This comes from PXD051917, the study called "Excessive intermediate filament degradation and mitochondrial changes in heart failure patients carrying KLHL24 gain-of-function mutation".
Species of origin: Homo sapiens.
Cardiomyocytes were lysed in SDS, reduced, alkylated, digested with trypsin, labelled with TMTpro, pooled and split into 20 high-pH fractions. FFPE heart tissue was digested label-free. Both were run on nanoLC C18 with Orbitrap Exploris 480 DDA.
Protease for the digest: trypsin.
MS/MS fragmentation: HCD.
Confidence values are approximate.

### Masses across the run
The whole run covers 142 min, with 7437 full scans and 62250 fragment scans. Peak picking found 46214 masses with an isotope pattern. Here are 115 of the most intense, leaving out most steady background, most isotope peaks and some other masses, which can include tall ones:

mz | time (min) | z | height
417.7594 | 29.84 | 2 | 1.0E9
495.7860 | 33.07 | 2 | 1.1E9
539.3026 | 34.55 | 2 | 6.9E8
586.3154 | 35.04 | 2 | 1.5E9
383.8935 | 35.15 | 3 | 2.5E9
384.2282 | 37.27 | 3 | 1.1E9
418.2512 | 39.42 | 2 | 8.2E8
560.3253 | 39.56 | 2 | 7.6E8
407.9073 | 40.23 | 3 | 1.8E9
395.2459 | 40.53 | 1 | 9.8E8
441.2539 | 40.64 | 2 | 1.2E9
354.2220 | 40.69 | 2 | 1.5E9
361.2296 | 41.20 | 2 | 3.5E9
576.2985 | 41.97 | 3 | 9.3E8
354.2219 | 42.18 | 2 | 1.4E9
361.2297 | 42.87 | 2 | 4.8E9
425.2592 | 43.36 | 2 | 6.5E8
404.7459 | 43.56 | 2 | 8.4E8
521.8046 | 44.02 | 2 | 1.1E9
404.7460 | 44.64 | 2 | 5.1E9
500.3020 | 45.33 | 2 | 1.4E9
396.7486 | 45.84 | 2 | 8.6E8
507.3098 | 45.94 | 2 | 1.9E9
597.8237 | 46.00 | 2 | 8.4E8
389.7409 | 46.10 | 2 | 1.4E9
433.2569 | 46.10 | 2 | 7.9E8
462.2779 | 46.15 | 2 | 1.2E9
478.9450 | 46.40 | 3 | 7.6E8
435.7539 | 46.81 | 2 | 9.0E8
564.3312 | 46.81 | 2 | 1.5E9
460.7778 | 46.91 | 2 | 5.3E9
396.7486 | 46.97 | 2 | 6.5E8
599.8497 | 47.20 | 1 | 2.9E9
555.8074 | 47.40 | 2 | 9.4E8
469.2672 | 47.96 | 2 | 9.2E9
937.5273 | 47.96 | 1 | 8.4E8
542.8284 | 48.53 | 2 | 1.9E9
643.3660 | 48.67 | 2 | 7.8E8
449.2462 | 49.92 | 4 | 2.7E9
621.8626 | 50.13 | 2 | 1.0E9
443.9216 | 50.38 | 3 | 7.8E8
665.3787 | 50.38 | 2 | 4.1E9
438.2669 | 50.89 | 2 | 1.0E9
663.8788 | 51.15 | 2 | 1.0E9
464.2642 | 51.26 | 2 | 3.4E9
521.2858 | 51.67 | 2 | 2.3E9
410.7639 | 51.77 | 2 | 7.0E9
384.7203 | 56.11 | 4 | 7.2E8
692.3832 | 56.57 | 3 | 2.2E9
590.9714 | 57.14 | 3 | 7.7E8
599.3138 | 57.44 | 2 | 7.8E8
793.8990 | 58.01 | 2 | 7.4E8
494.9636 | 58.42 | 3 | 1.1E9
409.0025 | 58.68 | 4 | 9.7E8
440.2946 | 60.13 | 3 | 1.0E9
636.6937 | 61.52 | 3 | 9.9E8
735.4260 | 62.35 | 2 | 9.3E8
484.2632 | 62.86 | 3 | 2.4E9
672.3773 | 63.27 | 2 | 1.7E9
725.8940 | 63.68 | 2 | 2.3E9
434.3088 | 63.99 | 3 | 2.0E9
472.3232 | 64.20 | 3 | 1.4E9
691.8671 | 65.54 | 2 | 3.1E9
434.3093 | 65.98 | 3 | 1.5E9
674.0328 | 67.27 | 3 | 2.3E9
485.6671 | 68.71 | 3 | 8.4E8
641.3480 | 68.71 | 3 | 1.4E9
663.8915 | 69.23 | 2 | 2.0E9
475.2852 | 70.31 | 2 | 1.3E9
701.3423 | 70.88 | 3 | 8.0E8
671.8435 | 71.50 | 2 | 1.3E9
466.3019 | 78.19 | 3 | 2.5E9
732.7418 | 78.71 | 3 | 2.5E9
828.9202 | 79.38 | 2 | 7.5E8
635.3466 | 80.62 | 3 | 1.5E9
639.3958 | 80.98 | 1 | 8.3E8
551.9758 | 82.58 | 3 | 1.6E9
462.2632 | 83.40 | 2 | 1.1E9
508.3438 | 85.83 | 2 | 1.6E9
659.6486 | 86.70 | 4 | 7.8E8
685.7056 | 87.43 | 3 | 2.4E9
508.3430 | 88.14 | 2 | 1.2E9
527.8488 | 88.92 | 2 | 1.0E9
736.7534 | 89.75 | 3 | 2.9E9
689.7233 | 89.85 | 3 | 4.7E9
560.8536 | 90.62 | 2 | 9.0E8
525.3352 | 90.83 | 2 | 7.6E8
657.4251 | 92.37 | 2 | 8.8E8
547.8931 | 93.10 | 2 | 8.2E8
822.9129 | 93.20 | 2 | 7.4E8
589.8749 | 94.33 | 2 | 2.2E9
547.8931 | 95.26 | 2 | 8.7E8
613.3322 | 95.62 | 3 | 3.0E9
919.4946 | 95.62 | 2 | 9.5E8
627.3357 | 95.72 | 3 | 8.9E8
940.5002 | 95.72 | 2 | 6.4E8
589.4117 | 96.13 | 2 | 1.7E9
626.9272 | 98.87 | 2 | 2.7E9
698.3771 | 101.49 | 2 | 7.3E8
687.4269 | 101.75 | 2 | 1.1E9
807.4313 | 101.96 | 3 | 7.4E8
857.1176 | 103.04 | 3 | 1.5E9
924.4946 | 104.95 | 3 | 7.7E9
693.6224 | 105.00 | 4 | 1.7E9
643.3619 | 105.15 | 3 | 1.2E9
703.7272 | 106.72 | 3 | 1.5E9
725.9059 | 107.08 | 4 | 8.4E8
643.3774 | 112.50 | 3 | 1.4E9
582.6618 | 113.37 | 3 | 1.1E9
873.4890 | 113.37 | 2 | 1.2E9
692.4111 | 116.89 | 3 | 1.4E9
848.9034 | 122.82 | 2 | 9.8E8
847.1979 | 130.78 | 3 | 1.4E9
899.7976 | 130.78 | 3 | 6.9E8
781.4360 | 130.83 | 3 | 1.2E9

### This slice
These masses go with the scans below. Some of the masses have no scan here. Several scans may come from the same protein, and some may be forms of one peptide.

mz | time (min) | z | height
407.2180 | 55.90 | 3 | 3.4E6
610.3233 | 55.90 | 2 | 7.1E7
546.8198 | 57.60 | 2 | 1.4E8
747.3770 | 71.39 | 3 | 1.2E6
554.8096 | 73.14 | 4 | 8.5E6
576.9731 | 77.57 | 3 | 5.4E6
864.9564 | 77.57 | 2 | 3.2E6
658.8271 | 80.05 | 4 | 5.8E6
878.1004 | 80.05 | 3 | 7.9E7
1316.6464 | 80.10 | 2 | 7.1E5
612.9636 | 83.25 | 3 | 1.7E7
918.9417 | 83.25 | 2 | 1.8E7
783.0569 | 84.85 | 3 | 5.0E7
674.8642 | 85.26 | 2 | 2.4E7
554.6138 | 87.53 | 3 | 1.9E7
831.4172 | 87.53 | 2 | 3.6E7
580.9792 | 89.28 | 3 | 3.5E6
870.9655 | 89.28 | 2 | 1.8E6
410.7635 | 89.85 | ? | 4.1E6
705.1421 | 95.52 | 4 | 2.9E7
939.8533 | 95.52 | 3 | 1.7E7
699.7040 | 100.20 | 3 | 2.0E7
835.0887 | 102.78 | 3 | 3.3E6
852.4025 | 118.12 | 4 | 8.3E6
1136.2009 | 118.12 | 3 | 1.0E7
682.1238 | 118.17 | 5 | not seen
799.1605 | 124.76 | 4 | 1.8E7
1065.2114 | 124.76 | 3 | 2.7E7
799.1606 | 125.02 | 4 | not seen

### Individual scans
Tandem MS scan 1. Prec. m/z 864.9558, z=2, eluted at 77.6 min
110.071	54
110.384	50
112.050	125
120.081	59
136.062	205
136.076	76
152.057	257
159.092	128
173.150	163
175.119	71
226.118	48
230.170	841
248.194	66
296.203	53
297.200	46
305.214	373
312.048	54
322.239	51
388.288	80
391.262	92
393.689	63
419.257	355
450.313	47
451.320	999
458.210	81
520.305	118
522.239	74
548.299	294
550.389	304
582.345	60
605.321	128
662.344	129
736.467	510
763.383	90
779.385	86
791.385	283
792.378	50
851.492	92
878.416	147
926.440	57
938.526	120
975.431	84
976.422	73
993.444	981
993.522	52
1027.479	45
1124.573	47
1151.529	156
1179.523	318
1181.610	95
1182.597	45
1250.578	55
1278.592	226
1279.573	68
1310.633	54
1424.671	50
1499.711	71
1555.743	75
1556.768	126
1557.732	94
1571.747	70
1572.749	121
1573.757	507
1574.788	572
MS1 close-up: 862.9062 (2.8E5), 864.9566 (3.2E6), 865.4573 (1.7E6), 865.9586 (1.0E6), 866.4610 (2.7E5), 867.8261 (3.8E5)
Top hit: [+304.2071]-NEGGESDWVK[+304.2071], probability 99%
Source protein: Titin (TTN, Q8WZ42)
Ions assigned:
* 451.320 = y1
* 993.444 = b7
* 736.467 = y3
* 305.214 = whole tag
* 419.257 = b1
* 1179.523 = b8
* 550.389 = y2
* 548.299 = b2
* 791.385 = b5
* 1278.592 = b9
* 1151.529 = a8
* 878.416 = b6
* 662.344 = b4
* 159.092 = immonium W
* 605.321 = b3
* 938.526 = y5
* 520.305 = a2
* 1181.610 = y8
* 391.262 = a1
* 851.492 = y4
* 975.431 = b7-H2O
* 976.422 = b7-NH3

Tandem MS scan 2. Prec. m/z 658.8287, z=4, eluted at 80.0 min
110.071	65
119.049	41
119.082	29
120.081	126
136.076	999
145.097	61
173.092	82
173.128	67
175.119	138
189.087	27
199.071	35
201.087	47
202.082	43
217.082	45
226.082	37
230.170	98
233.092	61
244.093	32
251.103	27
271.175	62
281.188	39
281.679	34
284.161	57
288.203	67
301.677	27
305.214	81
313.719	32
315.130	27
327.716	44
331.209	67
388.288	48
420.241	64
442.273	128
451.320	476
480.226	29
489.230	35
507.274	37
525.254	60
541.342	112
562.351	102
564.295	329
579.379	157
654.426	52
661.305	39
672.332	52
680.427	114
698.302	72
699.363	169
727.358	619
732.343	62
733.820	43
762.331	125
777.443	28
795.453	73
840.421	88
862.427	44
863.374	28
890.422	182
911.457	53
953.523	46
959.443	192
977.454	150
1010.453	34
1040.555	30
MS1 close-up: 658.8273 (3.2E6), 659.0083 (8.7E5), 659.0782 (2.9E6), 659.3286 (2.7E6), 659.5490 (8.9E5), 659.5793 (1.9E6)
Top hit: [+304.2071]-DSGYYSLTAENSSGTDTQK[+304.2071], probability 99%
Source protein: Titin (TTN, Q8WZ42)
Ions assigned:
* 136.076 = immonium Y
* 727.358 = b4
* 451.320 = y1
* 564.295 = b3
* 959.443 = b6-H2O
* 890.422 = b5
* 699.363 = a4
* 579.379 = y2
* 977.454 = b6
* 680.427 = y3
* 562.351 = y2-NH3
* 173.092 = TA internal
* 305.214 = whole tag
* 795.453 = y4
* 420.241 = b1
* 145.097 = TA-CO internal
* 233.092 = YS-H2O internal
* 201.087 = AE internal
* 953.523 = y6
* 217.082 = TD internal
* 862.427 = a5
* 202.082 = NS internal
* 226.082 = EN-H2O internal
* 507.274 = b2
* 199.071 = TD-H2O internal
* 281.679 = y2-NH3^2+
* 244.093 = EN internal
* 1040.555 = y7
* 777.443 = y4-H2O
* 189.087 = TD-CO internal
* 315.130 = AEN internal
* 251.103 = YS internal

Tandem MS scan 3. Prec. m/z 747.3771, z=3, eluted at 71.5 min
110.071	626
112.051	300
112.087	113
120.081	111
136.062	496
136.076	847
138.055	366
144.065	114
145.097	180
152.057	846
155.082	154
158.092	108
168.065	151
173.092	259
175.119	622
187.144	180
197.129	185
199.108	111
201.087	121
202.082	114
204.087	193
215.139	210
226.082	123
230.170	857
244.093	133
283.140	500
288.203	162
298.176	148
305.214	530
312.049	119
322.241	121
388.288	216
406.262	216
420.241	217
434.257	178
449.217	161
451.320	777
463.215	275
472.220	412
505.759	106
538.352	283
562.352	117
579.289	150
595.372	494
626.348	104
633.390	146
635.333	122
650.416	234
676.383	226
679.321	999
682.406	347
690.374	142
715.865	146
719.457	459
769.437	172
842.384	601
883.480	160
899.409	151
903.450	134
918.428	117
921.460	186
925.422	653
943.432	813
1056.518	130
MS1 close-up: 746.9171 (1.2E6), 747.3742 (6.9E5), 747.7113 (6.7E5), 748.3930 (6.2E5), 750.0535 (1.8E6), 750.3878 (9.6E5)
Top hit: [+304.2071]-DSGDYTITAENSSGSK[+304.2071], probability 99%
Source protein: Titin (TTN, Q8WZ42)
Ions assigned:
* 679.321 = b4
* 136.076 = immonium Y
* 943.432 = b6
* 451.320 = y1
* 925.422 = b6-H2O
* 842.384 = b5
* 305.214 = whole tag
* 595.372 = y3
* 682.406 = y4
* 538.352 = y2
* 420.241 = b1
* 769.437 = y5
* 883.480 = y6
* 1056.518 = b7

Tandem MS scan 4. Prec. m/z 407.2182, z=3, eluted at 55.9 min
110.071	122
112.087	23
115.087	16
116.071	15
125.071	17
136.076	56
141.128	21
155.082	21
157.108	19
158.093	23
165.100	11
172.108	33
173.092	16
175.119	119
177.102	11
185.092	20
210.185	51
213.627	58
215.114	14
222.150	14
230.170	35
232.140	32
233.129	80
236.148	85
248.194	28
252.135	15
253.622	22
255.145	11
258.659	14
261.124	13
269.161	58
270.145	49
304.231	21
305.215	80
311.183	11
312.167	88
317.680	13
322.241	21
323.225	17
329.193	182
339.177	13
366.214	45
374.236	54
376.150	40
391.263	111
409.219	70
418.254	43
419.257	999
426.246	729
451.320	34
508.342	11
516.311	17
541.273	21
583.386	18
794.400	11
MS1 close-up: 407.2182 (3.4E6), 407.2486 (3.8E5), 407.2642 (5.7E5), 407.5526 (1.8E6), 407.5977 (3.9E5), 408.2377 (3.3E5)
Top hit: [+304.2071]-NPYDPPGR, probability 99%
Source protein: Titin (TTN, Q8WZ42)
Ions assigned:
* 419.257 = b1
* 426.246 = y4
* 329.193 = y3
* 175.119 = y1
* 391.263 = a1
* 312.167 = y3-NH3
* 305.215 = whole tag
* 233.129 = PY-CO internal
* 409.219 = y4-NH3
* 213.627 = y4^2+
* 136.076 = immonium Y
* 376.150 = PYD internal
* 232.140 = y2
* 112.087 = immonium R-NH3
* 158.093 = y1-NH3
* 155.082 = PG internal
* 541.273 = y5
* 157.108 = y1-H2O
* 516.311 = b2
* 252.135 = PPG internal
* 215.114 = y2-NH3
* 261.124 = PY internal
* 311.183 = y3-H2O
* 165.100 = y3^2+
* 794.400 = b4

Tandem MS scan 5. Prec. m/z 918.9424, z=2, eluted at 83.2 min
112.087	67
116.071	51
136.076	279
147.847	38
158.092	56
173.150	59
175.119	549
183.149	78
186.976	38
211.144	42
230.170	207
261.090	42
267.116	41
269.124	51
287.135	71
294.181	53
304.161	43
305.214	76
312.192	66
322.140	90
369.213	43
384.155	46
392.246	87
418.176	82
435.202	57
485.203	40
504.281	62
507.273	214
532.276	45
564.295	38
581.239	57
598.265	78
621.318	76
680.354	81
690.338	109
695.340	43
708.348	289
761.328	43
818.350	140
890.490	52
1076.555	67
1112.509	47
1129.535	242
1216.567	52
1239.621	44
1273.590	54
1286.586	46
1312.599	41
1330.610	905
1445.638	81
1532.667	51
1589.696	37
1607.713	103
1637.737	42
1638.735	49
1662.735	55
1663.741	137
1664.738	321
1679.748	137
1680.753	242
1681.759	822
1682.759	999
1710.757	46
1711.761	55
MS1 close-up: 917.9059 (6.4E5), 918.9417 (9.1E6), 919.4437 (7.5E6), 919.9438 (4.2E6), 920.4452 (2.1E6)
Top hit: [+304.2071]-SDGGSPITGYYMER, probability 99%
Source protein: Titin (TTN, Q8WZ42)
Ions assigned:
* 1330.610 = y12
* 175.119 = y1
* 708.348 = b5
* 136.076 = immonium Y
* 1129.535 = y9
* 507.273 = b2
* 818.350 = y6
* 690.338 = b5-H2O
* 322.140 = TGY internal
* 392.246 = b1
* 418.176 = y3-NH3
* 680.354 = a5
* 1445.638 = y13
* 598.265 = y4
* 183.149 = PI-CO internal
* 621.318 = b4
* 305.214 = whole tag
* 287.135 = y2-NH3
* 1076.555 = b9
* 112.087 = immonium R-NH3
* 312.192 = PIT internal
* 581.239 = y4-NH3
* 435.202 = y3
* 158.092 = y1-NH3
* 1273.590 = y11
* 294.181 = PIT-H2O internal
* 1216.567 = y10
* 1112.509 = y9-NH3
* 384.155 = GYY internal
* 532.276 = PITGY internal
* 1239.621 = b10
* 761.328 = y5
* 304.161 = y2
* 369.213 = PITG internal
* 695.340 = PITGYY internal
* 211.144 = PI internal
* 261.090 = ME internal
* 1312.599 = y12-H2O
* 485.203 = TGYY internal
* 564.295 = b3

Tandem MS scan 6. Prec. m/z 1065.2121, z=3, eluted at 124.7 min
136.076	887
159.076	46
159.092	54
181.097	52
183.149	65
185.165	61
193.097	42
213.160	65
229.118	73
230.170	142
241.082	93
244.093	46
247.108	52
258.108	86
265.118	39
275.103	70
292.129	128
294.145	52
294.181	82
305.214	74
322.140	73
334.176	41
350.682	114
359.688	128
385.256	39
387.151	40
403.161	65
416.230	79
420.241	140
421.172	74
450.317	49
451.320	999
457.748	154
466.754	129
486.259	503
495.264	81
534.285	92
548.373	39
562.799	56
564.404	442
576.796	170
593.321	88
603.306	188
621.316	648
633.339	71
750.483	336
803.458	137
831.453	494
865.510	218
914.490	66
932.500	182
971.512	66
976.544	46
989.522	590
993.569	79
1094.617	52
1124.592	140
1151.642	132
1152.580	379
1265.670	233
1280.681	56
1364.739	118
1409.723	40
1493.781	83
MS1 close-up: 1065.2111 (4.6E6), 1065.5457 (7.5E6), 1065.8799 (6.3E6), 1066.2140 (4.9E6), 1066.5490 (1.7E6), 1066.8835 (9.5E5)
Top hit: [+304.2071]-DGGSPITGYLVEYQEEGTQDWIK[+304.2071], probability 99%
Source protein: Titin (TTN, Q8WZ42)
Ions assigned:
* 451.320 = y1
* 136.076 = immonium Y
* 621.316 = b4
* 989.522 = b8
* 831.453 = b6
* 564.404 = y2
* 1152.580 = b9
* 750.483 = y3
* 1265.670 = b10
* 865.510 = y4
* 603.306 = b4-H2O
* 932.500 = b7
* 1124.592 = a9
* 420.241 = b1
* 803.458 = a6
* 1151.642 = y7
* 292.129 = YQ internal
* 1364.739 = b11
* 534.285 = b3
* 593.321 = a4
* 258.108 = QE internal
* 1493.781 = b12
* 993.569 = y5
* 305.214 = whole tag
* 421.172 = EYQ internal
* 322.140 = TGY internal
* 229.118 = VE internal
* 971.512 = b8-H2O
* 914.490 = b7-H2O
* 213.160 = LV internal
* 403.161 = EYQ-H2O internal
* 185.165 = LV-CO internal
* 1280.681 = y8
* 159.092 = immonium W
* 1094.617 = y6
* 244.093 = QD internal
* 159.076 = TG internal
* 976.544 = y5-NH3
* 334.176 = GYL internal
* 1409.723 = y9
* 387.151 = QEE internal

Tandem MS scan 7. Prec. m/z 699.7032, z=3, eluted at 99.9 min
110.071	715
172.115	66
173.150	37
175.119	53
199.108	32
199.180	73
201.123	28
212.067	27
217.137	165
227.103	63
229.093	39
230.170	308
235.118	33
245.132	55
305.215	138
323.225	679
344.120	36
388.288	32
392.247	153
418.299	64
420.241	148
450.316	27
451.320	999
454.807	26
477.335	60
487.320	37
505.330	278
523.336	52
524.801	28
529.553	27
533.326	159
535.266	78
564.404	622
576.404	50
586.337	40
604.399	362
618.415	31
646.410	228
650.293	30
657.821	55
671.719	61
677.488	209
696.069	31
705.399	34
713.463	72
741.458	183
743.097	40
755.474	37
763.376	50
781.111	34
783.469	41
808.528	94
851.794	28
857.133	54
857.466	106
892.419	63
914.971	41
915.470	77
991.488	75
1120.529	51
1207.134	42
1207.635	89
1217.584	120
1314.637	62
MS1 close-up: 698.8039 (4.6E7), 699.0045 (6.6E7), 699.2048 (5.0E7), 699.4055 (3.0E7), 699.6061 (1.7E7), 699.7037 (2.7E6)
Top hit: [+304.2071]-DILHPPEVELDVTC[+57.0215]R, probability 99%
Source protein: Titin (TTN, Q8WZ42)
Ions assigned:
* 110.071 = immonium H
* 505.330 = a2
* 646.410 = b3
* 533.326 = b2
* 392.247 = a1
* 420.241 = b1
* 305.215 = whole tag
* 1217.584 = y10
* 535.266 = y4
* 991.488 = y8
* 892.419 = y7
* 1314.637 = y11
* 657.821 = y11^2+
* 175.119 = y1
* 1120.529 = y9
* 763.376 = y6
* 783.469 = b4
* 755.474 = a4
* 618.415 = a3
* 650.293 = y5

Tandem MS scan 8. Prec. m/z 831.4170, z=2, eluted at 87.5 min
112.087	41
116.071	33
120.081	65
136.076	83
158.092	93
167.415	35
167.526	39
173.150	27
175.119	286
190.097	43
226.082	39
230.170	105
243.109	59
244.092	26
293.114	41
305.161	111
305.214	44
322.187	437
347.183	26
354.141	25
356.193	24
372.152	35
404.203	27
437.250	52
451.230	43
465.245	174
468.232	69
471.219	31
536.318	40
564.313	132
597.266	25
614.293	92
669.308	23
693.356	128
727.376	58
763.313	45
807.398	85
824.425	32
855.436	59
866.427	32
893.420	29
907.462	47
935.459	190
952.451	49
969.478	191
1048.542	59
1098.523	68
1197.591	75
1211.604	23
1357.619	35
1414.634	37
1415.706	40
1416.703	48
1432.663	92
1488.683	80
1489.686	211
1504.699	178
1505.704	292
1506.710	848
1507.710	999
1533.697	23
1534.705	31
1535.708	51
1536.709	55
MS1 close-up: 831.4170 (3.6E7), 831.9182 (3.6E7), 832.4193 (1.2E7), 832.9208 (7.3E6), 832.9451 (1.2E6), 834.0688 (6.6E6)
Top hit: [+304.2071]-C[+57.0215]VENQIYEFR, probability 99%
Source protein: Titin (TTN, Q8WZ42)
Ions assigned:
* 322.187 = y2
* 175.119 = y1
* 969.478 = y7
* 935.459 = b5
* 465.245 = b1
* 564.313 = b2
* 693.356 = b3
* 305.161 = y2-NH3
* 158.092 = y1-NH3
* 614.293 = y4
* 807.398 = b4
* 136.076 = immonium Y
* 1197.591 = y9
* 1098.523 = y8
* 120.081 = immonium F
* 1048.542 = b6
* 855.436 = y6
* 727.376 = y5
* 437.250 = a1
* 952.451 = y7-NH3
* 907.462 = a5
* 305.214 = whole tag
* 451.230 = y3
* 112.087 = immonium R-NH3
* 536.318 = a2
* 372.152 = ENQ internal
* 471.219 = VENQ internal
* 597.266 = y4-NH3
* 354.141 = ENQ-H2O internal
* 356.193 = NQI internal
* 1211.604 = b7

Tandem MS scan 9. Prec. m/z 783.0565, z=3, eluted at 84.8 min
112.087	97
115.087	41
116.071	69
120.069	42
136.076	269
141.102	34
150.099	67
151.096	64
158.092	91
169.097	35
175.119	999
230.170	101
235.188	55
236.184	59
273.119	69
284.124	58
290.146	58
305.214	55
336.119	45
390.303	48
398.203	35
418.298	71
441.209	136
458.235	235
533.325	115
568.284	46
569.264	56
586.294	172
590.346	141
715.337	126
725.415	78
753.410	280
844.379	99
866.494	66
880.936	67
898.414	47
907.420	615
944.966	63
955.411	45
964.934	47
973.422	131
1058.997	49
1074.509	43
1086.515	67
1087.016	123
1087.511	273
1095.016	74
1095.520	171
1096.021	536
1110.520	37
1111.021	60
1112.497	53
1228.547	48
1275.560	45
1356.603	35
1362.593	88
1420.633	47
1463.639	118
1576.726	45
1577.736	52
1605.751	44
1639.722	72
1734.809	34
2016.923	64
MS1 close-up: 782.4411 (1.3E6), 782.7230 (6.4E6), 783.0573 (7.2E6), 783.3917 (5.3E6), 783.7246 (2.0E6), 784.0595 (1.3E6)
Top hit: [+304.2071]-IDGYITSYREEEQPADR via the M+1 peak, probability 99%
Source protein: Titin (TTN, Q8WZ42)
Ions assigned:
* 175.119 = y1
* 907.420 = y15^2+
* 753.410 = b4
* 1087.511 = b16^2+ 13C2
* 136.076 = immonium Y
* 458.235 = y4
* 586.294 = y5
* 590.346 = b3
* 441.209 = y4-NH3
* 973.422 = y8
* 715.337 = y6
* 1087.016 = b16^2+ 13C
* 1463.639 = y12-NH3
* 533.325 = b2
* 844.379 = y7
* 112.087 = immonium R-NH3
* 158.092 = y1-NH3
* 1362.593 = y11-NH3
* 725.415 = a4
* 418.298 = b1
* 273.119 = y2-NH3
* 880.936 = b12^2+
* 1086.515 = b16^2+
* 866.494 = b5
* 944.966 = b13^2+
* 290.146 = y2
* 284.124 = PAD internal
* 569.264 = y5-NH3
* 305.214 = whole tag
* 1112.497 = y9-NH3
* 1577.736 = y13-NH3 13C
* 390.303 = a1
* 964.934 = y16^2+
* 898.414 = y15-H2O^2+
* 568.284 = y5-H2O
* 1576.726 = y13-NH3
* 955.411 = y8-H2O
* 336.119 = DGY internal
* 1275.560 = y10-NH3
* 169.097 = PA internal
* 141.102 = PA-CO internal

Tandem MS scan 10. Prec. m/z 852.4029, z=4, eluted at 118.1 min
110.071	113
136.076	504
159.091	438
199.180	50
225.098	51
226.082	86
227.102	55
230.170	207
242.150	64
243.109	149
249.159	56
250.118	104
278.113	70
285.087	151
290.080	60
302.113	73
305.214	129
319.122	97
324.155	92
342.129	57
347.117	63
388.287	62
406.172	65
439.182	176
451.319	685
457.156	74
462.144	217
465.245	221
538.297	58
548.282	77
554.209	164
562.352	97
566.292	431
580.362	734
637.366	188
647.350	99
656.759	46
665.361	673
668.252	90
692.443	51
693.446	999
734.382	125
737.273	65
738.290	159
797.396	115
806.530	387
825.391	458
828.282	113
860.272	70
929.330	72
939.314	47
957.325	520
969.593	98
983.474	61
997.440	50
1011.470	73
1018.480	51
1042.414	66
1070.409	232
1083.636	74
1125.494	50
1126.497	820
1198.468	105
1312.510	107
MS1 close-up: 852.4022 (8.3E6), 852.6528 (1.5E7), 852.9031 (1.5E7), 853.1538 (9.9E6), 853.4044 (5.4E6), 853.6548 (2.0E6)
Top hit: [+304.2071]-C[+57.0215]TVC[+57.0215]WDPPEDDGGC[+57.0215]EIQNYILEK[+304.2071], probability 99%
Source protein: Titin (TTN, Q8WZ42)
Ions assigned:
* 693.446 = y3
* 1126.497 = b6
* 580.362 = y2
* 451.319 = y1
* 665.361 = b3
* 136.076 = immonium Y
* 825.391 = b4
* 159.091 = immonium W
* 566.292 = b2
* 806.530 = y4
* 465.245 = b1
* 462.144 = C[+57.0215]WD internal
* 637.366 = a3
* 439.182 = DPPE internal
* 554.209 = PPEDD internal
* 243.109 = QN internal
* 305.214 = whole tag
* 797.396 = a4
* 250.118 = NY-CO internal
* 647.350 = b3-H2O
* 969.593 = y5
* 319.122 = C[+57.0215]W-CO internal
* 562.352 = y2-H2O
* 324.155 = PPE internal
* 548.282 = b2-H2O
* 1083.636 = y6
* 457.156 = PEDD internal
* 1011.470 = b5
* 302.113 = WD internal
* 278.113 = NY internal
* 406.172 = QNY internal
* 242.150 = IQ internal
* 347.117 = C[+57.0215]W internal
* 983.474 = a5
* 290.080 = C[+57.0215]E internal
* 538.297 = a2
* 342.129 = PED internal
* 227.102 = PE internal

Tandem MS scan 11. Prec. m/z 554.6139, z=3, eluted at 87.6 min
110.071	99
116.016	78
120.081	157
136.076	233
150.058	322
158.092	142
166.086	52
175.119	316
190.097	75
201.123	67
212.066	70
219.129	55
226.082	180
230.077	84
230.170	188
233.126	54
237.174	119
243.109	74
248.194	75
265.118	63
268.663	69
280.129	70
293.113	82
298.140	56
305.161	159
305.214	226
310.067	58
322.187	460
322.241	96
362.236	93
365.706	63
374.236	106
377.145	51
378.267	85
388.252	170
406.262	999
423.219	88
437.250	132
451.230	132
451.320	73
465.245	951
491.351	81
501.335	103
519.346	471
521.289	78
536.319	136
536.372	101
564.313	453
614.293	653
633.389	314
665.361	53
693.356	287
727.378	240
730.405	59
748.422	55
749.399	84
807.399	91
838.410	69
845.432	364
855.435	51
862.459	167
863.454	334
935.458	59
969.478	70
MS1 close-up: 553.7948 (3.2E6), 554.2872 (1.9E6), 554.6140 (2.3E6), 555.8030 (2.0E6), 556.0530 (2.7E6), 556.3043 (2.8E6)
The same neutral mass as scan 8, in a different charge state and at about the same time. Shared peaks include scan 8's b5, y1, y2, y3, y4, y5, y6 and y7.
Top hit: [+304.2071]-C[+57.0215]VENQIYEFR, probability 99%
Source protein: Titin (TTN, Q8WZ42)
Ions assigned:
* 465.245 = b1
* 614.293 = y4
* 322.187 = y2
* 564.313 = b2
* 175.119 = y1
* 693.356 = b3
* 727.378 = y5
* 136.076 = immonium Y
* 305.214 = whole tag
* 305.161 = y2-NH3
* 120.081 = immonium F
* 158.092 = y1-NH3
* 536.319 = a2
* 437.250 = a1
* 451.230 = y3
* 807.399 = b4
* 293.113 = YE internal
* 243.109 = NQ internal
* 969.478 = y7
* 838.410 = y6-NH3
* 265.118 = YE-CO internal
* 935.458 = b5
* 665.361 = a3
* 855.435 = y6

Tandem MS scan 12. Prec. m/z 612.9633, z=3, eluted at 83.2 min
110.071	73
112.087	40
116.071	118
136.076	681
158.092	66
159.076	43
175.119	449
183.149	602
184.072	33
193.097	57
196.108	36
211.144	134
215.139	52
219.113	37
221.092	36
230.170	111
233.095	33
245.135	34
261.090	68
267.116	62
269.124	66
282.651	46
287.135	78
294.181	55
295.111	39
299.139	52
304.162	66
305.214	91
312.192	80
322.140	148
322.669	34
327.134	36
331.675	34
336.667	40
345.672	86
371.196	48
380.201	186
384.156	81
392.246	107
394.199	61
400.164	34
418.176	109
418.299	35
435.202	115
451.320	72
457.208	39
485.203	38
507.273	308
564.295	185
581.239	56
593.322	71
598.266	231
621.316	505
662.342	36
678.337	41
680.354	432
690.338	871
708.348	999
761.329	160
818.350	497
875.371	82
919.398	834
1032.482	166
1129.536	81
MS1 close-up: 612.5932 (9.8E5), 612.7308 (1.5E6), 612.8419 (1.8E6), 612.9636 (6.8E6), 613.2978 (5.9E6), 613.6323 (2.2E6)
Same neutral mass as scan 5, in a different charge state and at about the same time. Shared peaks include scan 5's b5, y1, y2, y3, y4, y5, y6 and y9.
Top hit: [+304.2071]-SDGGSPITGYYMER, probability 99%
Source protein: Titin (TTN, Q8WZ42)
Ions assigned:
* 708.348 = b5
* 690.338 = b5-H2O
* 919.398 = y7
* 136.076 = immonium Y
* 183.149 = PI-CO internal
* 621.316 = b4
* 818.350 = y6
* 175.119 = y1
* 680.354 = a5
* 507.273 = b2
* 598.266 = y4
* 564.295 = b3
* 1032.482 = y8
* 761.329 = y5
* 322.140 = TGY internal
* 211.144 = PI internal
* 435.202 = y3
* 418.176 = y3-NH3
* 392.246 = b1
* 305.214 = whole tag
* 1129.536 = y9
* 384.156 = GYY internal
* 312.192 = PIT internal
* 287.135 = y2-NH3
* 593.322 = a4
* 261.090 = ME internal
* 158.092 = y1-NH3
* 304.162 = y2
* 267.116 = YM-CO internal
* 193.097 = GY-CO internal
* 581.239 = y4-NH3
* 294.181 = PIT-H2O internal
* 299.139 = YY-CO internal
* 215.139 = IT internal
* 159.076 = TG internal
* 112.087 = immonium R-NH3
* 295.111 = YM internal
* 485.203 = TGYY internal
* 221.092 = GY internal
* 327.134 = YY internal
* 233.095 = ME-CO internal

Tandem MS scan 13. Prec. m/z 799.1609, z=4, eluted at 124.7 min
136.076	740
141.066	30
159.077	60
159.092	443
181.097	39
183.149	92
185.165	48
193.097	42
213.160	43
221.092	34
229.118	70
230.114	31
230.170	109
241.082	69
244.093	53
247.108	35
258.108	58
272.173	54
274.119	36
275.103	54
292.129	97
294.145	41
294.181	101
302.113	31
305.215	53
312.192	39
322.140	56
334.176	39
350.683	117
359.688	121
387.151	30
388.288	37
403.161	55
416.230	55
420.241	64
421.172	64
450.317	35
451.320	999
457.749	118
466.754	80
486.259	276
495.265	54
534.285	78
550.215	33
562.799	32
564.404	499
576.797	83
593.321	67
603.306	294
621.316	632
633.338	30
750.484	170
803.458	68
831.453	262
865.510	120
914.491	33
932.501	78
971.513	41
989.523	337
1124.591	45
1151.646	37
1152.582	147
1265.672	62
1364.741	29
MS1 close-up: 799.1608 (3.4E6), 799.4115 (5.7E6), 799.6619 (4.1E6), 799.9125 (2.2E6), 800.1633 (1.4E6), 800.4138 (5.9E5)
Same neutral mass as scan 6, in a different charge state and at about the same time. The peaks in common include that scan's b9, b10, b11, y1, y2, y3, y4 and y7.
Top hit: [+304.2071]-DGGSPITGYLVEYQEEGTQDWIK[+304.2071], probability 99%
Source protein: Titin (TTN, Q8WZ42)
Ions assigned:
* 451.320 = y1
* 136.076 = immonium Y
* 621.316 = b4
* 564.404 = y2
* 159.092 = immonium W
* 989.523 = b8
* 603.306 = b4-H2O
* 831.453 = b6
* 750.484 = y3
* 1152.582 = b9
* 865.510 = y4
* 294.181 = PIT-H2O internal
* 292.129 = YQ internal
* 534.285 = b3
* 932.501 = b7
* 229.118 = VE internal
* 803.458 = a6
* 593.321 = a4
* 421.172 = EYQ internal
* 420.241 = b1
* 1265.672 = b10
* 159.077 = TG internal
* 258.108 = QE internal
* 322.140 = TGY internal
* 403.161 = EYQ-H2O internal
* 244.093 = QD internal
* 305.215 = whole tag
* 185.165 = LV-CO internal
* 1124.591 = a9
* 213.160 = LV internal
* 193.097 = GY-CO internal
* 971.513 = b8-H2O
* 312.192 = PIT internal
* 334.176 = GYL internal
* 1151.646 = y7
* 274.119 = DW-CO internal
* 221.092 = GY internal
* 550.215 = EYQE internal
* 914.491 = b7-H2O
* 230.114 = TQ internal
* 302.113 = DW internal
* 387.151 = QEE internal
* 141.066 = TG-H2O internal
* 1364.741 = b11

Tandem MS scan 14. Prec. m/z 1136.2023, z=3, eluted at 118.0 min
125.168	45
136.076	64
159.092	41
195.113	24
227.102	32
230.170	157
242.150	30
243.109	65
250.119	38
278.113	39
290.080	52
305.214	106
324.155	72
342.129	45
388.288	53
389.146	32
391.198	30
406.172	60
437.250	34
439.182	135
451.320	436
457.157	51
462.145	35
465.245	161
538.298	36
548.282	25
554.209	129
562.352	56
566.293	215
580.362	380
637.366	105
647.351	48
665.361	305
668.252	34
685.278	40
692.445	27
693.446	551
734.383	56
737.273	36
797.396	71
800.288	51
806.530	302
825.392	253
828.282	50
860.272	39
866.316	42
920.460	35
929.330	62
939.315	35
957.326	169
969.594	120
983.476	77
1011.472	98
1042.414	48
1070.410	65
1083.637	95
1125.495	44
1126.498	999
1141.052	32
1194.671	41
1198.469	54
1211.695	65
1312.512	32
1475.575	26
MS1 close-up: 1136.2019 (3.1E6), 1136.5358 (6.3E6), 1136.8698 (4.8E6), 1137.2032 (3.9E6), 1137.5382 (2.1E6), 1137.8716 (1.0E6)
The same neutral mass as scan 10, in a different charge state and at about the same time. The peaks in common include that scan's b5, b6, y1, y2, y3, y4, y5 and y6.
Top hit: [+304.2071]-C[+57.0215]TVC[+57.0215]WDPPEDDGGC[+57.0215]EIQNYILEK[+304.2071], probability 99%
Source protein: Titin (TTN, Q8WZ42)
Ions assigned:
* 1126.498 = b6
* 693.446 = y3
* 451.320 = y1
* 580.362 = y2
* 665.361 = b3
* 806.530 = y4
* 825.392 = b4
* 566.293 = b2
* 465.245 = b1
* 439.182 = DPPE internal
* 554.209 = PPEDD internal
* 969.594 = y5
* 305.214 = whole tag
* 637.366 = a3
* 1011.472 = b5
* 1083.637 = y6
* 983.476 = a5
* 324.155 = PPE internal
* 797.396 = a4
* 1211.695 = y7
* 243.109 = QN internal
* 136.076 = immonium Y
* 406.172 = QNY internal
* 562.352 = y2-H2O
* 290.080 = C[+57.0215]E internal
* 457.157 = PEDD internal
* 647.351 = b3-H2O
* 342.129 = PED internal
* 1194.671 = y7-NH3
* 159.092 = immonium W
* 278.113 = NY internal
* 250.119 = NY-CO internal
* 538.298 = a2
* 462.145 = C[+57.0215]WD internal
* 437.250 = a1
* 1141.052 = y17^2+
* 227.102 = PE internal
* 391.198 = NYI internal
* 242.150 = IQ internal
* 548.282 = b2-H2O
* 195.113 = PP internal

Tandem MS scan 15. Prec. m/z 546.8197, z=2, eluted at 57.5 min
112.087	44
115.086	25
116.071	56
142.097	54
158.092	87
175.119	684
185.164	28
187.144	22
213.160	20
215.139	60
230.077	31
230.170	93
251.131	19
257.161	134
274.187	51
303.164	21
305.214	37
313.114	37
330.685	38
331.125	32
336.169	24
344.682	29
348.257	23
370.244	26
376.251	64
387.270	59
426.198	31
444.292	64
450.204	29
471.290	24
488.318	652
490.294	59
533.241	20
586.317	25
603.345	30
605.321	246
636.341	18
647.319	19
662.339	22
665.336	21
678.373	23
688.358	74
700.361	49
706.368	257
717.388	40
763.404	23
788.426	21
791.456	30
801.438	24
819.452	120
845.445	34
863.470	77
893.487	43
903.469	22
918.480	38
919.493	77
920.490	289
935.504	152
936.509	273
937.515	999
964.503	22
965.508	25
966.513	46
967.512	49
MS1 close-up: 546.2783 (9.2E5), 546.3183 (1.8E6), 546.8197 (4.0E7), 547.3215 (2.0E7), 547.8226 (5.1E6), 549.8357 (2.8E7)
Top hit: [+304.2071]-ANDTLVR, probability 99%
Source protein: Titin (TTN, Q8WZ42)
Ions assigned:
* 175.119 = y1
* 488.318 = y4
* 706.368 = b4
* 605.321 = b3
* 257.161 = y2-NH3
* 819.452 = b5
* 158.092 = y1-NH3
* 688.358 = b4-H2O
* 376.251 = b1
* 215.139 = TL internal
* 387.270 = y3
* 490.294 = b2
* 274.187 = y2
* 700.361 = y6-NH3
* 112.087 = immonium R-NH3
* 717.388 = y6
* 313.114 = NDT-H2O internal
* 305.214 = whole tag
* 331.125 = NDT internal
* 230.077 = ND internal
* 791.456 = a5
* 603.345 = y5
* 185.164 = LV-CO internal
* 370.244 = y3-NH3
* 586.317 = y5-NH3
* 801.438 = b5-H2O
* 471.290 = y4-NH3
* 348.257 = a1
* 678.373 = a4
* 187.144 = TL-CO internal
* 213.160 = LV internal

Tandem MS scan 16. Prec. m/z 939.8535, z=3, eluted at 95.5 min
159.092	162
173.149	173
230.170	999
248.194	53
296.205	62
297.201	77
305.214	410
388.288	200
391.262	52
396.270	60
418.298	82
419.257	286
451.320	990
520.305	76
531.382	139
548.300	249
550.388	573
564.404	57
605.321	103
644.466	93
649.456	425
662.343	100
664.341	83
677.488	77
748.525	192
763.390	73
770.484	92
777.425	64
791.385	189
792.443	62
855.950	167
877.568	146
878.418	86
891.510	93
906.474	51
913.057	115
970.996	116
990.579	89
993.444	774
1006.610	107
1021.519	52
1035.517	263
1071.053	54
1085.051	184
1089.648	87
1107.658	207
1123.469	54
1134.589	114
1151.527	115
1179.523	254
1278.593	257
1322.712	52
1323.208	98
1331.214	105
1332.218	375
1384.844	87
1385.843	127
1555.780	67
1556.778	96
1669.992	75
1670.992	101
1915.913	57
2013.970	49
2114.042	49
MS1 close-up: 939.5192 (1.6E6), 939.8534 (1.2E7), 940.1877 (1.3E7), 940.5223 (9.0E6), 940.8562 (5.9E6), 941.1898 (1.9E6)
Against scan 1, this peptide measures about 1088.64 Da heavier. Recurring here: scan 1's b4, b5, b6, b7, b8, b9, y1 and y2.
Top hit: [+304.2071]-NEGGESDWVK[+304.2071]TEEVVVK[+304.2071], probability 99%
Source protein: Titin (TTN, Q8WZ42)
Ions assigned:
* 451.320 = y1
* 993.444 = b7
* 550.388 = y2
* 649.456 = y3
* 305.214 = whole tag
* 419.257 = b1
* 1035.517 = b13^2+
* 1278.593 = b9
* 1179.523 = b8
* 548.300 = b2
* 1107.658 = y7
* 748.525 = y4
* 791.385 = b5
* 1085.051 = b14^2+
* 855.950 = b10^2+
* 159.092 = immonium W
* 877.568 = y5
* 970.996 = b12^2+
* 1151.527 = a8
* 913.057 = y10^2+
* 1134.589 = b15^2+
* 1006.610 = y6
* 605.321 = b3
* 662.343 = b4
* 770.484 = y8^2+
* 1089.648 = y7-H2O
* 878.418 = b6
* 520.305 = a2
* 763.390 = a5
* 792.443 = K[+304.2071]TEE internal
* 391.262 = a1
* 906.474 = b11^2+

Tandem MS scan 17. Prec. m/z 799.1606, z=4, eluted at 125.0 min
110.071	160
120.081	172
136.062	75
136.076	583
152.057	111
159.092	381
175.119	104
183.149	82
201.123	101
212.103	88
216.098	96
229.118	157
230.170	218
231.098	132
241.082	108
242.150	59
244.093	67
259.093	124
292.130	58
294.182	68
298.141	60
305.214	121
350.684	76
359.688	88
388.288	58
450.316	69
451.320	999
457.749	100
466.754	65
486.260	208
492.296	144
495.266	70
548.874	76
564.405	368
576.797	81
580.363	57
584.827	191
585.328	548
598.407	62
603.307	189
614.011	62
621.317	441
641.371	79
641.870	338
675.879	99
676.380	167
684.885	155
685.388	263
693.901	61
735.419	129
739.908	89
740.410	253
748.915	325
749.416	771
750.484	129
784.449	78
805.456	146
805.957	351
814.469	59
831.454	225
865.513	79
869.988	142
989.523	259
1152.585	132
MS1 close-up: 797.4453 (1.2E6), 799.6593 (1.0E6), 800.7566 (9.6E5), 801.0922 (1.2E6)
Same neutral mass as scan 6, in a different charge state and at about the same time. The peaks in common include that scan's b4, b6, b8, b9, y1, y2, y3 and y4.
Top hit: [+304.2071]-DGGSPITGYLVEYQEEGTQDWIK[+304.2071], probability 90%
Source protein: Titin (TTN, Q8WZ42)
Ions assigned:
* 451.320 = y1
* 136.076 = immonium Y
* 621.317 = b4
* 159.092 = immonium W
* 564.405 = y2
* 989.523 = b8
* 831.454 = b6
* 603.307 = b4-H2O
* 1152.585 = b9
* 750.484 = y3
* 305.214 = whole tag
* 865.513 = y4

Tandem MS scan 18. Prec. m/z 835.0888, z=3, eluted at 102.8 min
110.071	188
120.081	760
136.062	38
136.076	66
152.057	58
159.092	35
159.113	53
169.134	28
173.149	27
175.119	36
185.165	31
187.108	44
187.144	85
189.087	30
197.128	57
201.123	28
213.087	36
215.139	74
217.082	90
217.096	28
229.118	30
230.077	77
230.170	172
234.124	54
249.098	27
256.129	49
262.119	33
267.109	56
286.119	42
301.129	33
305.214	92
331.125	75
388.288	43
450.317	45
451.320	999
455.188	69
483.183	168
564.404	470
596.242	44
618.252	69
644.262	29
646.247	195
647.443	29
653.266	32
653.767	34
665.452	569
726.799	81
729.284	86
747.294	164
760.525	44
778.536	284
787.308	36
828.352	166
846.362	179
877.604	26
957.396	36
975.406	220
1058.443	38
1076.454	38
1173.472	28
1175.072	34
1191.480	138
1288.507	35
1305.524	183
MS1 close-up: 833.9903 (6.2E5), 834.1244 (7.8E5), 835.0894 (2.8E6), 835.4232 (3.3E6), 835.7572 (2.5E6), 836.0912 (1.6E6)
Top hit: TDEHYTVETDNFSSVLTIK[+304.2071], probability 99%
Source protein: Titin (TTN, Q8WZ42)
Ions assigned:
* 451.320 = y1
* 120.081 = immonium F
* 665.452 = y3
* 564.404 = y2
* 778.536 = y4
* 975.406 = b8
* 646.247 = b5
* 110.071 = immonium H
* 1305.524 = b11
* 846.362 = b7
* 483.183 = b4
* 828.352 = b7-H2O
* 747.294 = b6
* 1191.480 = b10
* 305.214 = whole tag
* 217.082 = b2
* 729.284 = b6-H2O
* 187.144 = LT-CO internal
* 726.799 = b12^2+
* 230.077 = DN internal
* 331.125 = TDN internal
* 215.139 = LT internal
* 618.252 = a5
* 455.188 = a4
* 136.076 = immonium Y
* 197.128 = LT-H2O internal
* 267.109 = EH internal
* 234.124 = NF-CO internal
* 159.113 = SV-CO internal
* 187.108 = SV internal
* 596.242 = b10^2+
* 760.525 = y4-H2O
* 1058.443 = b9-H2O
* 1076.454 = b9
* 957.396 = b8-H2O
* 1288.507 = b11-NH3
* 653.767 = b11^2+ 13C
* 262.119 = NF internal
* 301.129 = HY internal
* 653.266 = b11^2+
* 189.087 = a2
* 229.118 = VE internal
* 647.443 = y3-H2O
* 644.262 = b11-H2O^2+
* 201.123 = TV internal
* 1173.472 = b10-H2O
* 249.098 = EH-H2O internal
* 877.604 = y5

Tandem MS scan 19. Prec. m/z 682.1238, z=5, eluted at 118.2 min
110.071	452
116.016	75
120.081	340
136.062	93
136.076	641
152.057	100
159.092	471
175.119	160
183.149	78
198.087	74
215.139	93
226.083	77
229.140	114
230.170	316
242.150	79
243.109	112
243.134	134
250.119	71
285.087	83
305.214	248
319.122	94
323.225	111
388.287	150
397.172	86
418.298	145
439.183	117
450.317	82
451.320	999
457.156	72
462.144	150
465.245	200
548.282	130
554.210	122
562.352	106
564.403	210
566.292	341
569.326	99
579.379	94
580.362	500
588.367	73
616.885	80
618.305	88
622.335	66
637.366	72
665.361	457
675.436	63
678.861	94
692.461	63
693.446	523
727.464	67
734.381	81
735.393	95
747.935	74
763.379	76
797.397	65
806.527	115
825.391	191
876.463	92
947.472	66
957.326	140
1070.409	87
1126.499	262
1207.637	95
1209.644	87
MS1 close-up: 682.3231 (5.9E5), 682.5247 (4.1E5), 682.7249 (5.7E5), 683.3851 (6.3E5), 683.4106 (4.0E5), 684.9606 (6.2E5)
Same neutral mass as scan 10, in a different charge state and at about the same time. The peaks in common include that scan's b2, b3, b4, b6, y1, y2, y3 and y4.
Top hit: [+304.2071]-C[+57.0215]TVC[+57.0215]WDPPEDDGGC[+57.0215]EIQNYILEK[+304.2071], probability 90%
Source protein: Titin (TTN, Q8WZ42)
Ions assigned:
* 451.320 = y1
* 136.076 = immonium Y
* 693.446 = y3
* 580.362 = y2
* 159.092 = immonium W
* 665.361 = b3
* 566.292 = b2
* 1126.499 = b6
* 305.214 = whole tag
* 465.245 = b1
* 825.391 = b4
* 462.144 = C[+57.0215]WD internal
* 243.134 = EI internal
* 548.282 = b2-H2O
* 554.210 = PPEDD internal
* 439.183 = DPPE internal
* 806.527 = y4
* 243.109 = QN internal
* 562.352 = y2-H2O
* 215.139 = EI-CO internal
* 242.150 = IQ internal
* 637.366 = a3
* 457.156 = PEDD internal
* 797.397 = a4
* 675.436 = y3-H2O

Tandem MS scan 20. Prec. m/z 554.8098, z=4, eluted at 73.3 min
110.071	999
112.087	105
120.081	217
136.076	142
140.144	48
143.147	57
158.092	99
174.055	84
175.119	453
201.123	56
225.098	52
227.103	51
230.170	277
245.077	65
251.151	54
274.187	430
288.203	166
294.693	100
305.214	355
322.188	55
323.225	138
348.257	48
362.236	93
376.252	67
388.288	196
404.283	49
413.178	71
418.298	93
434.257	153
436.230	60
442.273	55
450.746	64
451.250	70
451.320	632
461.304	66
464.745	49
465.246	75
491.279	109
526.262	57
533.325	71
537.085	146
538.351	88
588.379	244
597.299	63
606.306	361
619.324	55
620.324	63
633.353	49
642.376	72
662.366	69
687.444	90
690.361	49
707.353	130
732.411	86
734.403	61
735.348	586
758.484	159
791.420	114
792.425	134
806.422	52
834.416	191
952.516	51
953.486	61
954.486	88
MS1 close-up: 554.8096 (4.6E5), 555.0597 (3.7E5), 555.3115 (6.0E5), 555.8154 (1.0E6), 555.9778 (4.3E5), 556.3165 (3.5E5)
Top hit: [+304.2071]-GEDEVVTSSHLAVHK[+304.2071], probability 99%
Source protein: Titin (TTN, Q8WZ42)
Ions assigned:
* 110.071 = immonium H
* 451.320 = y1
* 735.348 = b4
* 606.306 = b3
* 305.214 = whole tag
* 588.379 = y2
* 834.416 = b5
* 758.484 = y4
* 707.353 = a4
* 491.279 = b2
* 294.693 = y2^2+
* 362.236 = b1
* 687.444 = y3
* 642.376 = y9^2+
* 413.178 = TSSH internal
* 322.188 = HLA internal
* 806.422 = a5

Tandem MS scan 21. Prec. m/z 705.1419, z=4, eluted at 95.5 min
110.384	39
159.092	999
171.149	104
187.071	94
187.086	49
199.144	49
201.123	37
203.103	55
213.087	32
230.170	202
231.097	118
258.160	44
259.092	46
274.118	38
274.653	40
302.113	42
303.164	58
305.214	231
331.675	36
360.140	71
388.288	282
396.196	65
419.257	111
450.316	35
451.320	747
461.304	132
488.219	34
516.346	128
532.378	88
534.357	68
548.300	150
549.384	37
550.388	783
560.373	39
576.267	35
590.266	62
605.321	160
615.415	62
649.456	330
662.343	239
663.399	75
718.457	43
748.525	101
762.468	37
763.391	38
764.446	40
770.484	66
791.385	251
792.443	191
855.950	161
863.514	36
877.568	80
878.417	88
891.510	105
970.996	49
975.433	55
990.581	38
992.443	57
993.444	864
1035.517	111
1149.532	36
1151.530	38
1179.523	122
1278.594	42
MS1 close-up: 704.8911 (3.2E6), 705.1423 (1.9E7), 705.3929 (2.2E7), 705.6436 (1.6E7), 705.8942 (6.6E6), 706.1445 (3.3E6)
Same neutral mass as scan 16, at another charge and at about the same time. The peaks in common include scan 16's b12^2+, b13^2+, y1, y2, y3, y4, y5 and y8^2+.
Top hit: [+304.2071]-NEGGESDWVK[+304.2071]TEEVVVK[+304.2071], probability 99%
Source protein: Titin (TTN, Q8WZ42)
Ions assigned:
* 159.092 = immonium W
* 993.444 = b7
* 550.388 = y2
* 451.320 = y1
* 649.456 = y3
* 791.385 = b5
* 662.343 = b4
* 305.214 = whole tag
* 792.443 = K[+304.2071]TEE internal
* 855.950 = b10^2+
* 605.321 = b3
* 548.300 = b2
* 516.346 = K[+304.2071]T-H2O internal
* 1179.523 = b8
* 231.097 = TE internal
* 1035.517 = b13^2+
* 419.257 = b1
* 171.149 = VV-CO internal
* 748.525 = y4
* 187.071 = EG internal
* 878.417 = b6
* 532.378 = y2-H2O
* 877.568 = y5
* 663.399 = K[+304.2071]TE internal
* 360.140 = TEE internal
* 534.357 = K[+304.2071]T internal
* 770.484 = y8^2+
* 203.103 = TE-CO internal
* 975.433 = b7-H2O
* 199.144 = VV internal
* 970.996 = b12^2+
* 259.092 = EE internal
* 718.457 = WVK[+304.2071] internal
* 302.113 = DW internal
* 1278.594 = b9
* 1151.530 = a8
* 274.118 = DW-CO internal
* 763.391 = a5
* 762.468 = VK[+304.2071]TE internal
* 213.087 = TE-H2O internal

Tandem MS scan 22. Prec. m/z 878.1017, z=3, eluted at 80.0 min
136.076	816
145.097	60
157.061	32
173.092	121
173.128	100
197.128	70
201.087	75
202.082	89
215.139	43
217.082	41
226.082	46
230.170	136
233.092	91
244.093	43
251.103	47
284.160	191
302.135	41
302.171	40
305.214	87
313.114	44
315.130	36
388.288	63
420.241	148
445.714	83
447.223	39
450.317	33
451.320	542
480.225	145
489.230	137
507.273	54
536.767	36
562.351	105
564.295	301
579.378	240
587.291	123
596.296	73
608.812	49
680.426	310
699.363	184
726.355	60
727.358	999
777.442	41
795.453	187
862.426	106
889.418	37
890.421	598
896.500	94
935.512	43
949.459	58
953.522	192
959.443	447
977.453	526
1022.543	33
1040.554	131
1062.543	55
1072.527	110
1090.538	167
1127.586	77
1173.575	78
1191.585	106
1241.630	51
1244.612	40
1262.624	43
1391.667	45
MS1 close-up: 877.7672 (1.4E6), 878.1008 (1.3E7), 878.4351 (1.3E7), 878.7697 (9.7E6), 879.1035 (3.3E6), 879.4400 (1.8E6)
The same neutral mass as scan 2, in a different charge state and at about the same time. The peaks in common include scan 2's b5, b6, y1, y2, y3, y4, y6 and y7.
Top hit: [+304.2071]-DSGYYSLTAENSSGTDTQK[+304.2071], probability 99%
Source protein: Titin (TTN, Q8WZ42)
Ions assigned:
* 727.358 = b4
* 136.076 = immonium Y
* 890.421 = b5
* 451.320 = y1
* 977.453 = b6
* 959.443 = b6-H2O
* 680.426 = y3
* 564.295 = b3
* 579.378 = y2
* 953.522 = y6
* 284.160 = SLT-H2O internal
* 795.453 = y4
* 699.363 = a4
* 1090.538 = b7
* 420.241 = b1
* 1040.554 = y7
* 173.092 = TA internal
* 1072.527 = b7-H2O
* 862.426 = a5
* 1191.585 = b8
* 562.351 = y2-NH3
* 896.500 = y5
* 233.092 = YS-H2O internal
* 202.082 = NS internal
* 305.214 = whole tag
* 1173.575 = b8-H2O
* 1127.586 = y8
* 201.087 = AE internal
* 197.128 = LT-H2O internal
* 145.097 = TA-CO internal
* 949.459 = a6
* 1062.543 = a7
* 507.273 = b2
* 1241.630 = y9
* 251.103 = YS internal
* 226.082 = EN-H2O internal
* 1391.667 = b10
* 215.139 = LT internal
* 935.512 = y6-H2O
* 244.093 = EN internal
* 1262.624 = b9
* 217.082 = TD internal
* 302.135 = TAE internal
* 777.442 = y4-H2O
* 1244.612 = b9-H2O
* 302.171 = SLT internal
* 315.130 = AEN internal
* 1022.543 = y7-H2O

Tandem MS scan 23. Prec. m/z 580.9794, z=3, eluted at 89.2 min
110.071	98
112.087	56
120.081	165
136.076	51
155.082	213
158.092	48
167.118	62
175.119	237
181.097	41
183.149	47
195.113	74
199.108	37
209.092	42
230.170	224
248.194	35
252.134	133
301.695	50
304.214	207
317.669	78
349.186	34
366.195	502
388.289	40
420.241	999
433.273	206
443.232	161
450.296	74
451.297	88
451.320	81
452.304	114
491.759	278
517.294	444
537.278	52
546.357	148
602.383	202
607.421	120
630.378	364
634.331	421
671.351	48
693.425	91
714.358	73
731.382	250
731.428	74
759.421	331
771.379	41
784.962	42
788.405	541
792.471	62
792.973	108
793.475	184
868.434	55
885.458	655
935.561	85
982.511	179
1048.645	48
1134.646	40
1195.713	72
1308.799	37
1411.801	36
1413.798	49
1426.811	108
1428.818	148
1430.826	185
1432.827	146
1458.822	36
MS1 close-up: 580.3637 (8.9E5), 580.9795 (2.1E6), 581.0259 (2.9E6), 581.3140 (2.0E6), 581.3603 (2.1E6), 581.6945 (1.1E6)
Top hit: [+304.2071]-DPIEPPGPPTNFR, probability 99%
Source protein: Titin (TTN, Q8WZ42)
Ions assigned:
* 420.241 = b1
* 885.458 = y8
* 788.405 = y7
* 366.195 = y6^2+
* 517.294 = b2
* 634.331 = y5
* 630.378 = b3
* 759.421 = b4
* 491.759 = y9^2+
* 731.382 = y6
* 175.119 = y1
* 155.082 = PG internal
* 602.383 = a3
* 982.511 = y9
* 120.081 = immonium F
* 443.232 = y8^2+
* 252.134 = PPG internal
* 317.669 = y5^2+
* 731.428 = a4
* 195.113 = PP internal
* 714.358 = y6-NH3
* 167.118 = PP-CO internal
* 112.087 = immonium R-NH3
* 868.434 = y8-NH3
* 537.278 = y4
* 158.092 = y1-NH3
* 181.097 = PT-H2O internal
* 771.379 = y7-NH3
* 199.108 = PT internal
* 349.186 = PPGP internal
Likely also present: [+304.2071]-QIFLGGVDK[+304.2071]R, 3+, precursor 581.03. Ions: b2 546.357, y2 607.421, b3 693.425, y6 935.561, y7 1048.645, b8 1134.646, y8 1195.713, y9 1308.799

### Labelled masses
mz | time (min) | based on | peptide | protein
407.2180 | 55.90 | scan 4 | [+304.2071]-NPYDPPGR | TTN
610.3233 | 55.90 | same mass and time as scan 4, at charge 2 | [+304.2071]-NPYDPPGR | TTN
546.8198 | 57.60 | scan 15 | [+304.2071]-ANDTLVR | TTN
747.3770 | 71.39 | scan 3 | [+304.2071]-DSGDYTITAENSSGSK[+304.2071] | TTN
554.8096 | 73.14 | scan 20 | [+304.2071]-GEDEVVTSSHLAVHK[+304.2071] | TTN
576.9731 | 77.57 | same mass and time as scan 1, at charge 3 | [+304.2071]-NEGGESDWVK[+304.2071] | TTN
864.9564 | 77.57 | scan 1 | [+304.2071]-NEGGESDWVK[+304.2071] | TTN
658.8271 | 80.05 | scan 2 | [+304.2071]-DSGYYSLTAENSSGTDTQK[+304.2071] | TTN
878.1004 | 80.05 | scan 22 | [+304.2071]-DSGYYSLTAENSSGTDTQK[+304.2071] | TTN
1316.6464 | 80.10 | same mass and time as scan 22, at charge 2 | [+304.2071]-DSGYYSLTAENSSGTDTQK[+304.2071] | TTN
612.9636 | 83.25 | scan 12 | [+304.2071]-SDGGSPITGYYMER | TTN
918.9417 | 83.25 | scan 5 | [+304.2071]-SDGGSPITGYYMER | TTN
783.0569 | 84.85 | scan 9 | [+304.2071]-IDGYITSYREEEQPADR via the M+1 peak | TTN
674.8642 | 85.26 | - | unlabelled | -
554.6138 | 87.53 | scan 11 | [+304.2071]-C[+57.0215]VENQIYEFR | TTN
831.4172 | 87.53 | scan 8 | [+304.2071]-C[+57.0215]VENQIYEFR | TTN
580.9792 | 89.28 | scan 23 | [+304.2071]-DPIEPPGPPTNFR | TTN
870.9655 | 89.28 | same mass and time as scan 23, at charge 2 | [+304.2071]-DPIEPPGPPTNFR | TTN
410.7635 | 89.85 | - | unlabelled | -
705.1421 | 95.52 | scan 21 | [+304.2071]-NEGGESDWVK[+304.2071]TEEVVVK[+304.2071] | TTN
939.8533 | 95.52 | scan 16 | [+304.2071]-NEGGESDWVK[+304.2071]TEEVVVK[+304.2071] | TTN
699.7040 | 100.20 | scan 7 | [+304.2071]-DILHPPEVELDVTC[+57.0215]R | TTN
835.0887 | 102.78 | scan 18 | TDEHYTVETDNFSSVLTIK[+304.2071] | TTN
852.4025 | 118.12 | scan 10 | [+304.2071]-C[+57.0215]TVC[+57.0215]WDPPEDDGGC[+57.0215]EIQNYILEK[+304.2071] | TTN
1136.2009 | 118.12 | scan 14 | [+304.2071]-C[+57.0215]TVC[+57.0215]WDPPEDDGGC[+57.0215]EIQNYILEK[+304.2071] | TTN
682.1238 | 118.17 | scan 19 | [+304.2071]-C[+57.0215]TVC[+57.0215]WDPPEDDGGC[+57.0215]EIQNYILEK[+304.2071] | TTN
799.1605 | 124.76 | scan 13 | [+304.2071]-DGGSPITGYLVEYQEEGTQDWIK[+304.2071] | TTN
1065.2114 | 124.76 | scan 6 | [+304.2071]-DGGSPITGYLVEYQEEGTQDWIK[+304.2071] | TTN
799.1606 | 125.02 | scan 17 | [+304.2071]-DGGSPITGYLVEYQEEGTQDWIK[+304.2071] | TTN

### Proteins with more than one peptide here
- Scans 1, 2, 3, 4, 5, 6, 7, 8, 9, 10, 11, 12, 13, 14, 15, 16, 17, 18, 19, 20, 21, 22 and 23: 15 peptides of Titin (TTN, Q8WZ42). These scans cover residues 18363-18385, 18480-18498, 18656-18669, 18828-18842, 19092-19101, 19106-19122, 19240-19262, 19419-19431, 19757-19773, 19862-19876, 19892-19910, 20068-20074, 20289-20304 and 20410-20417 of its 34350 residues.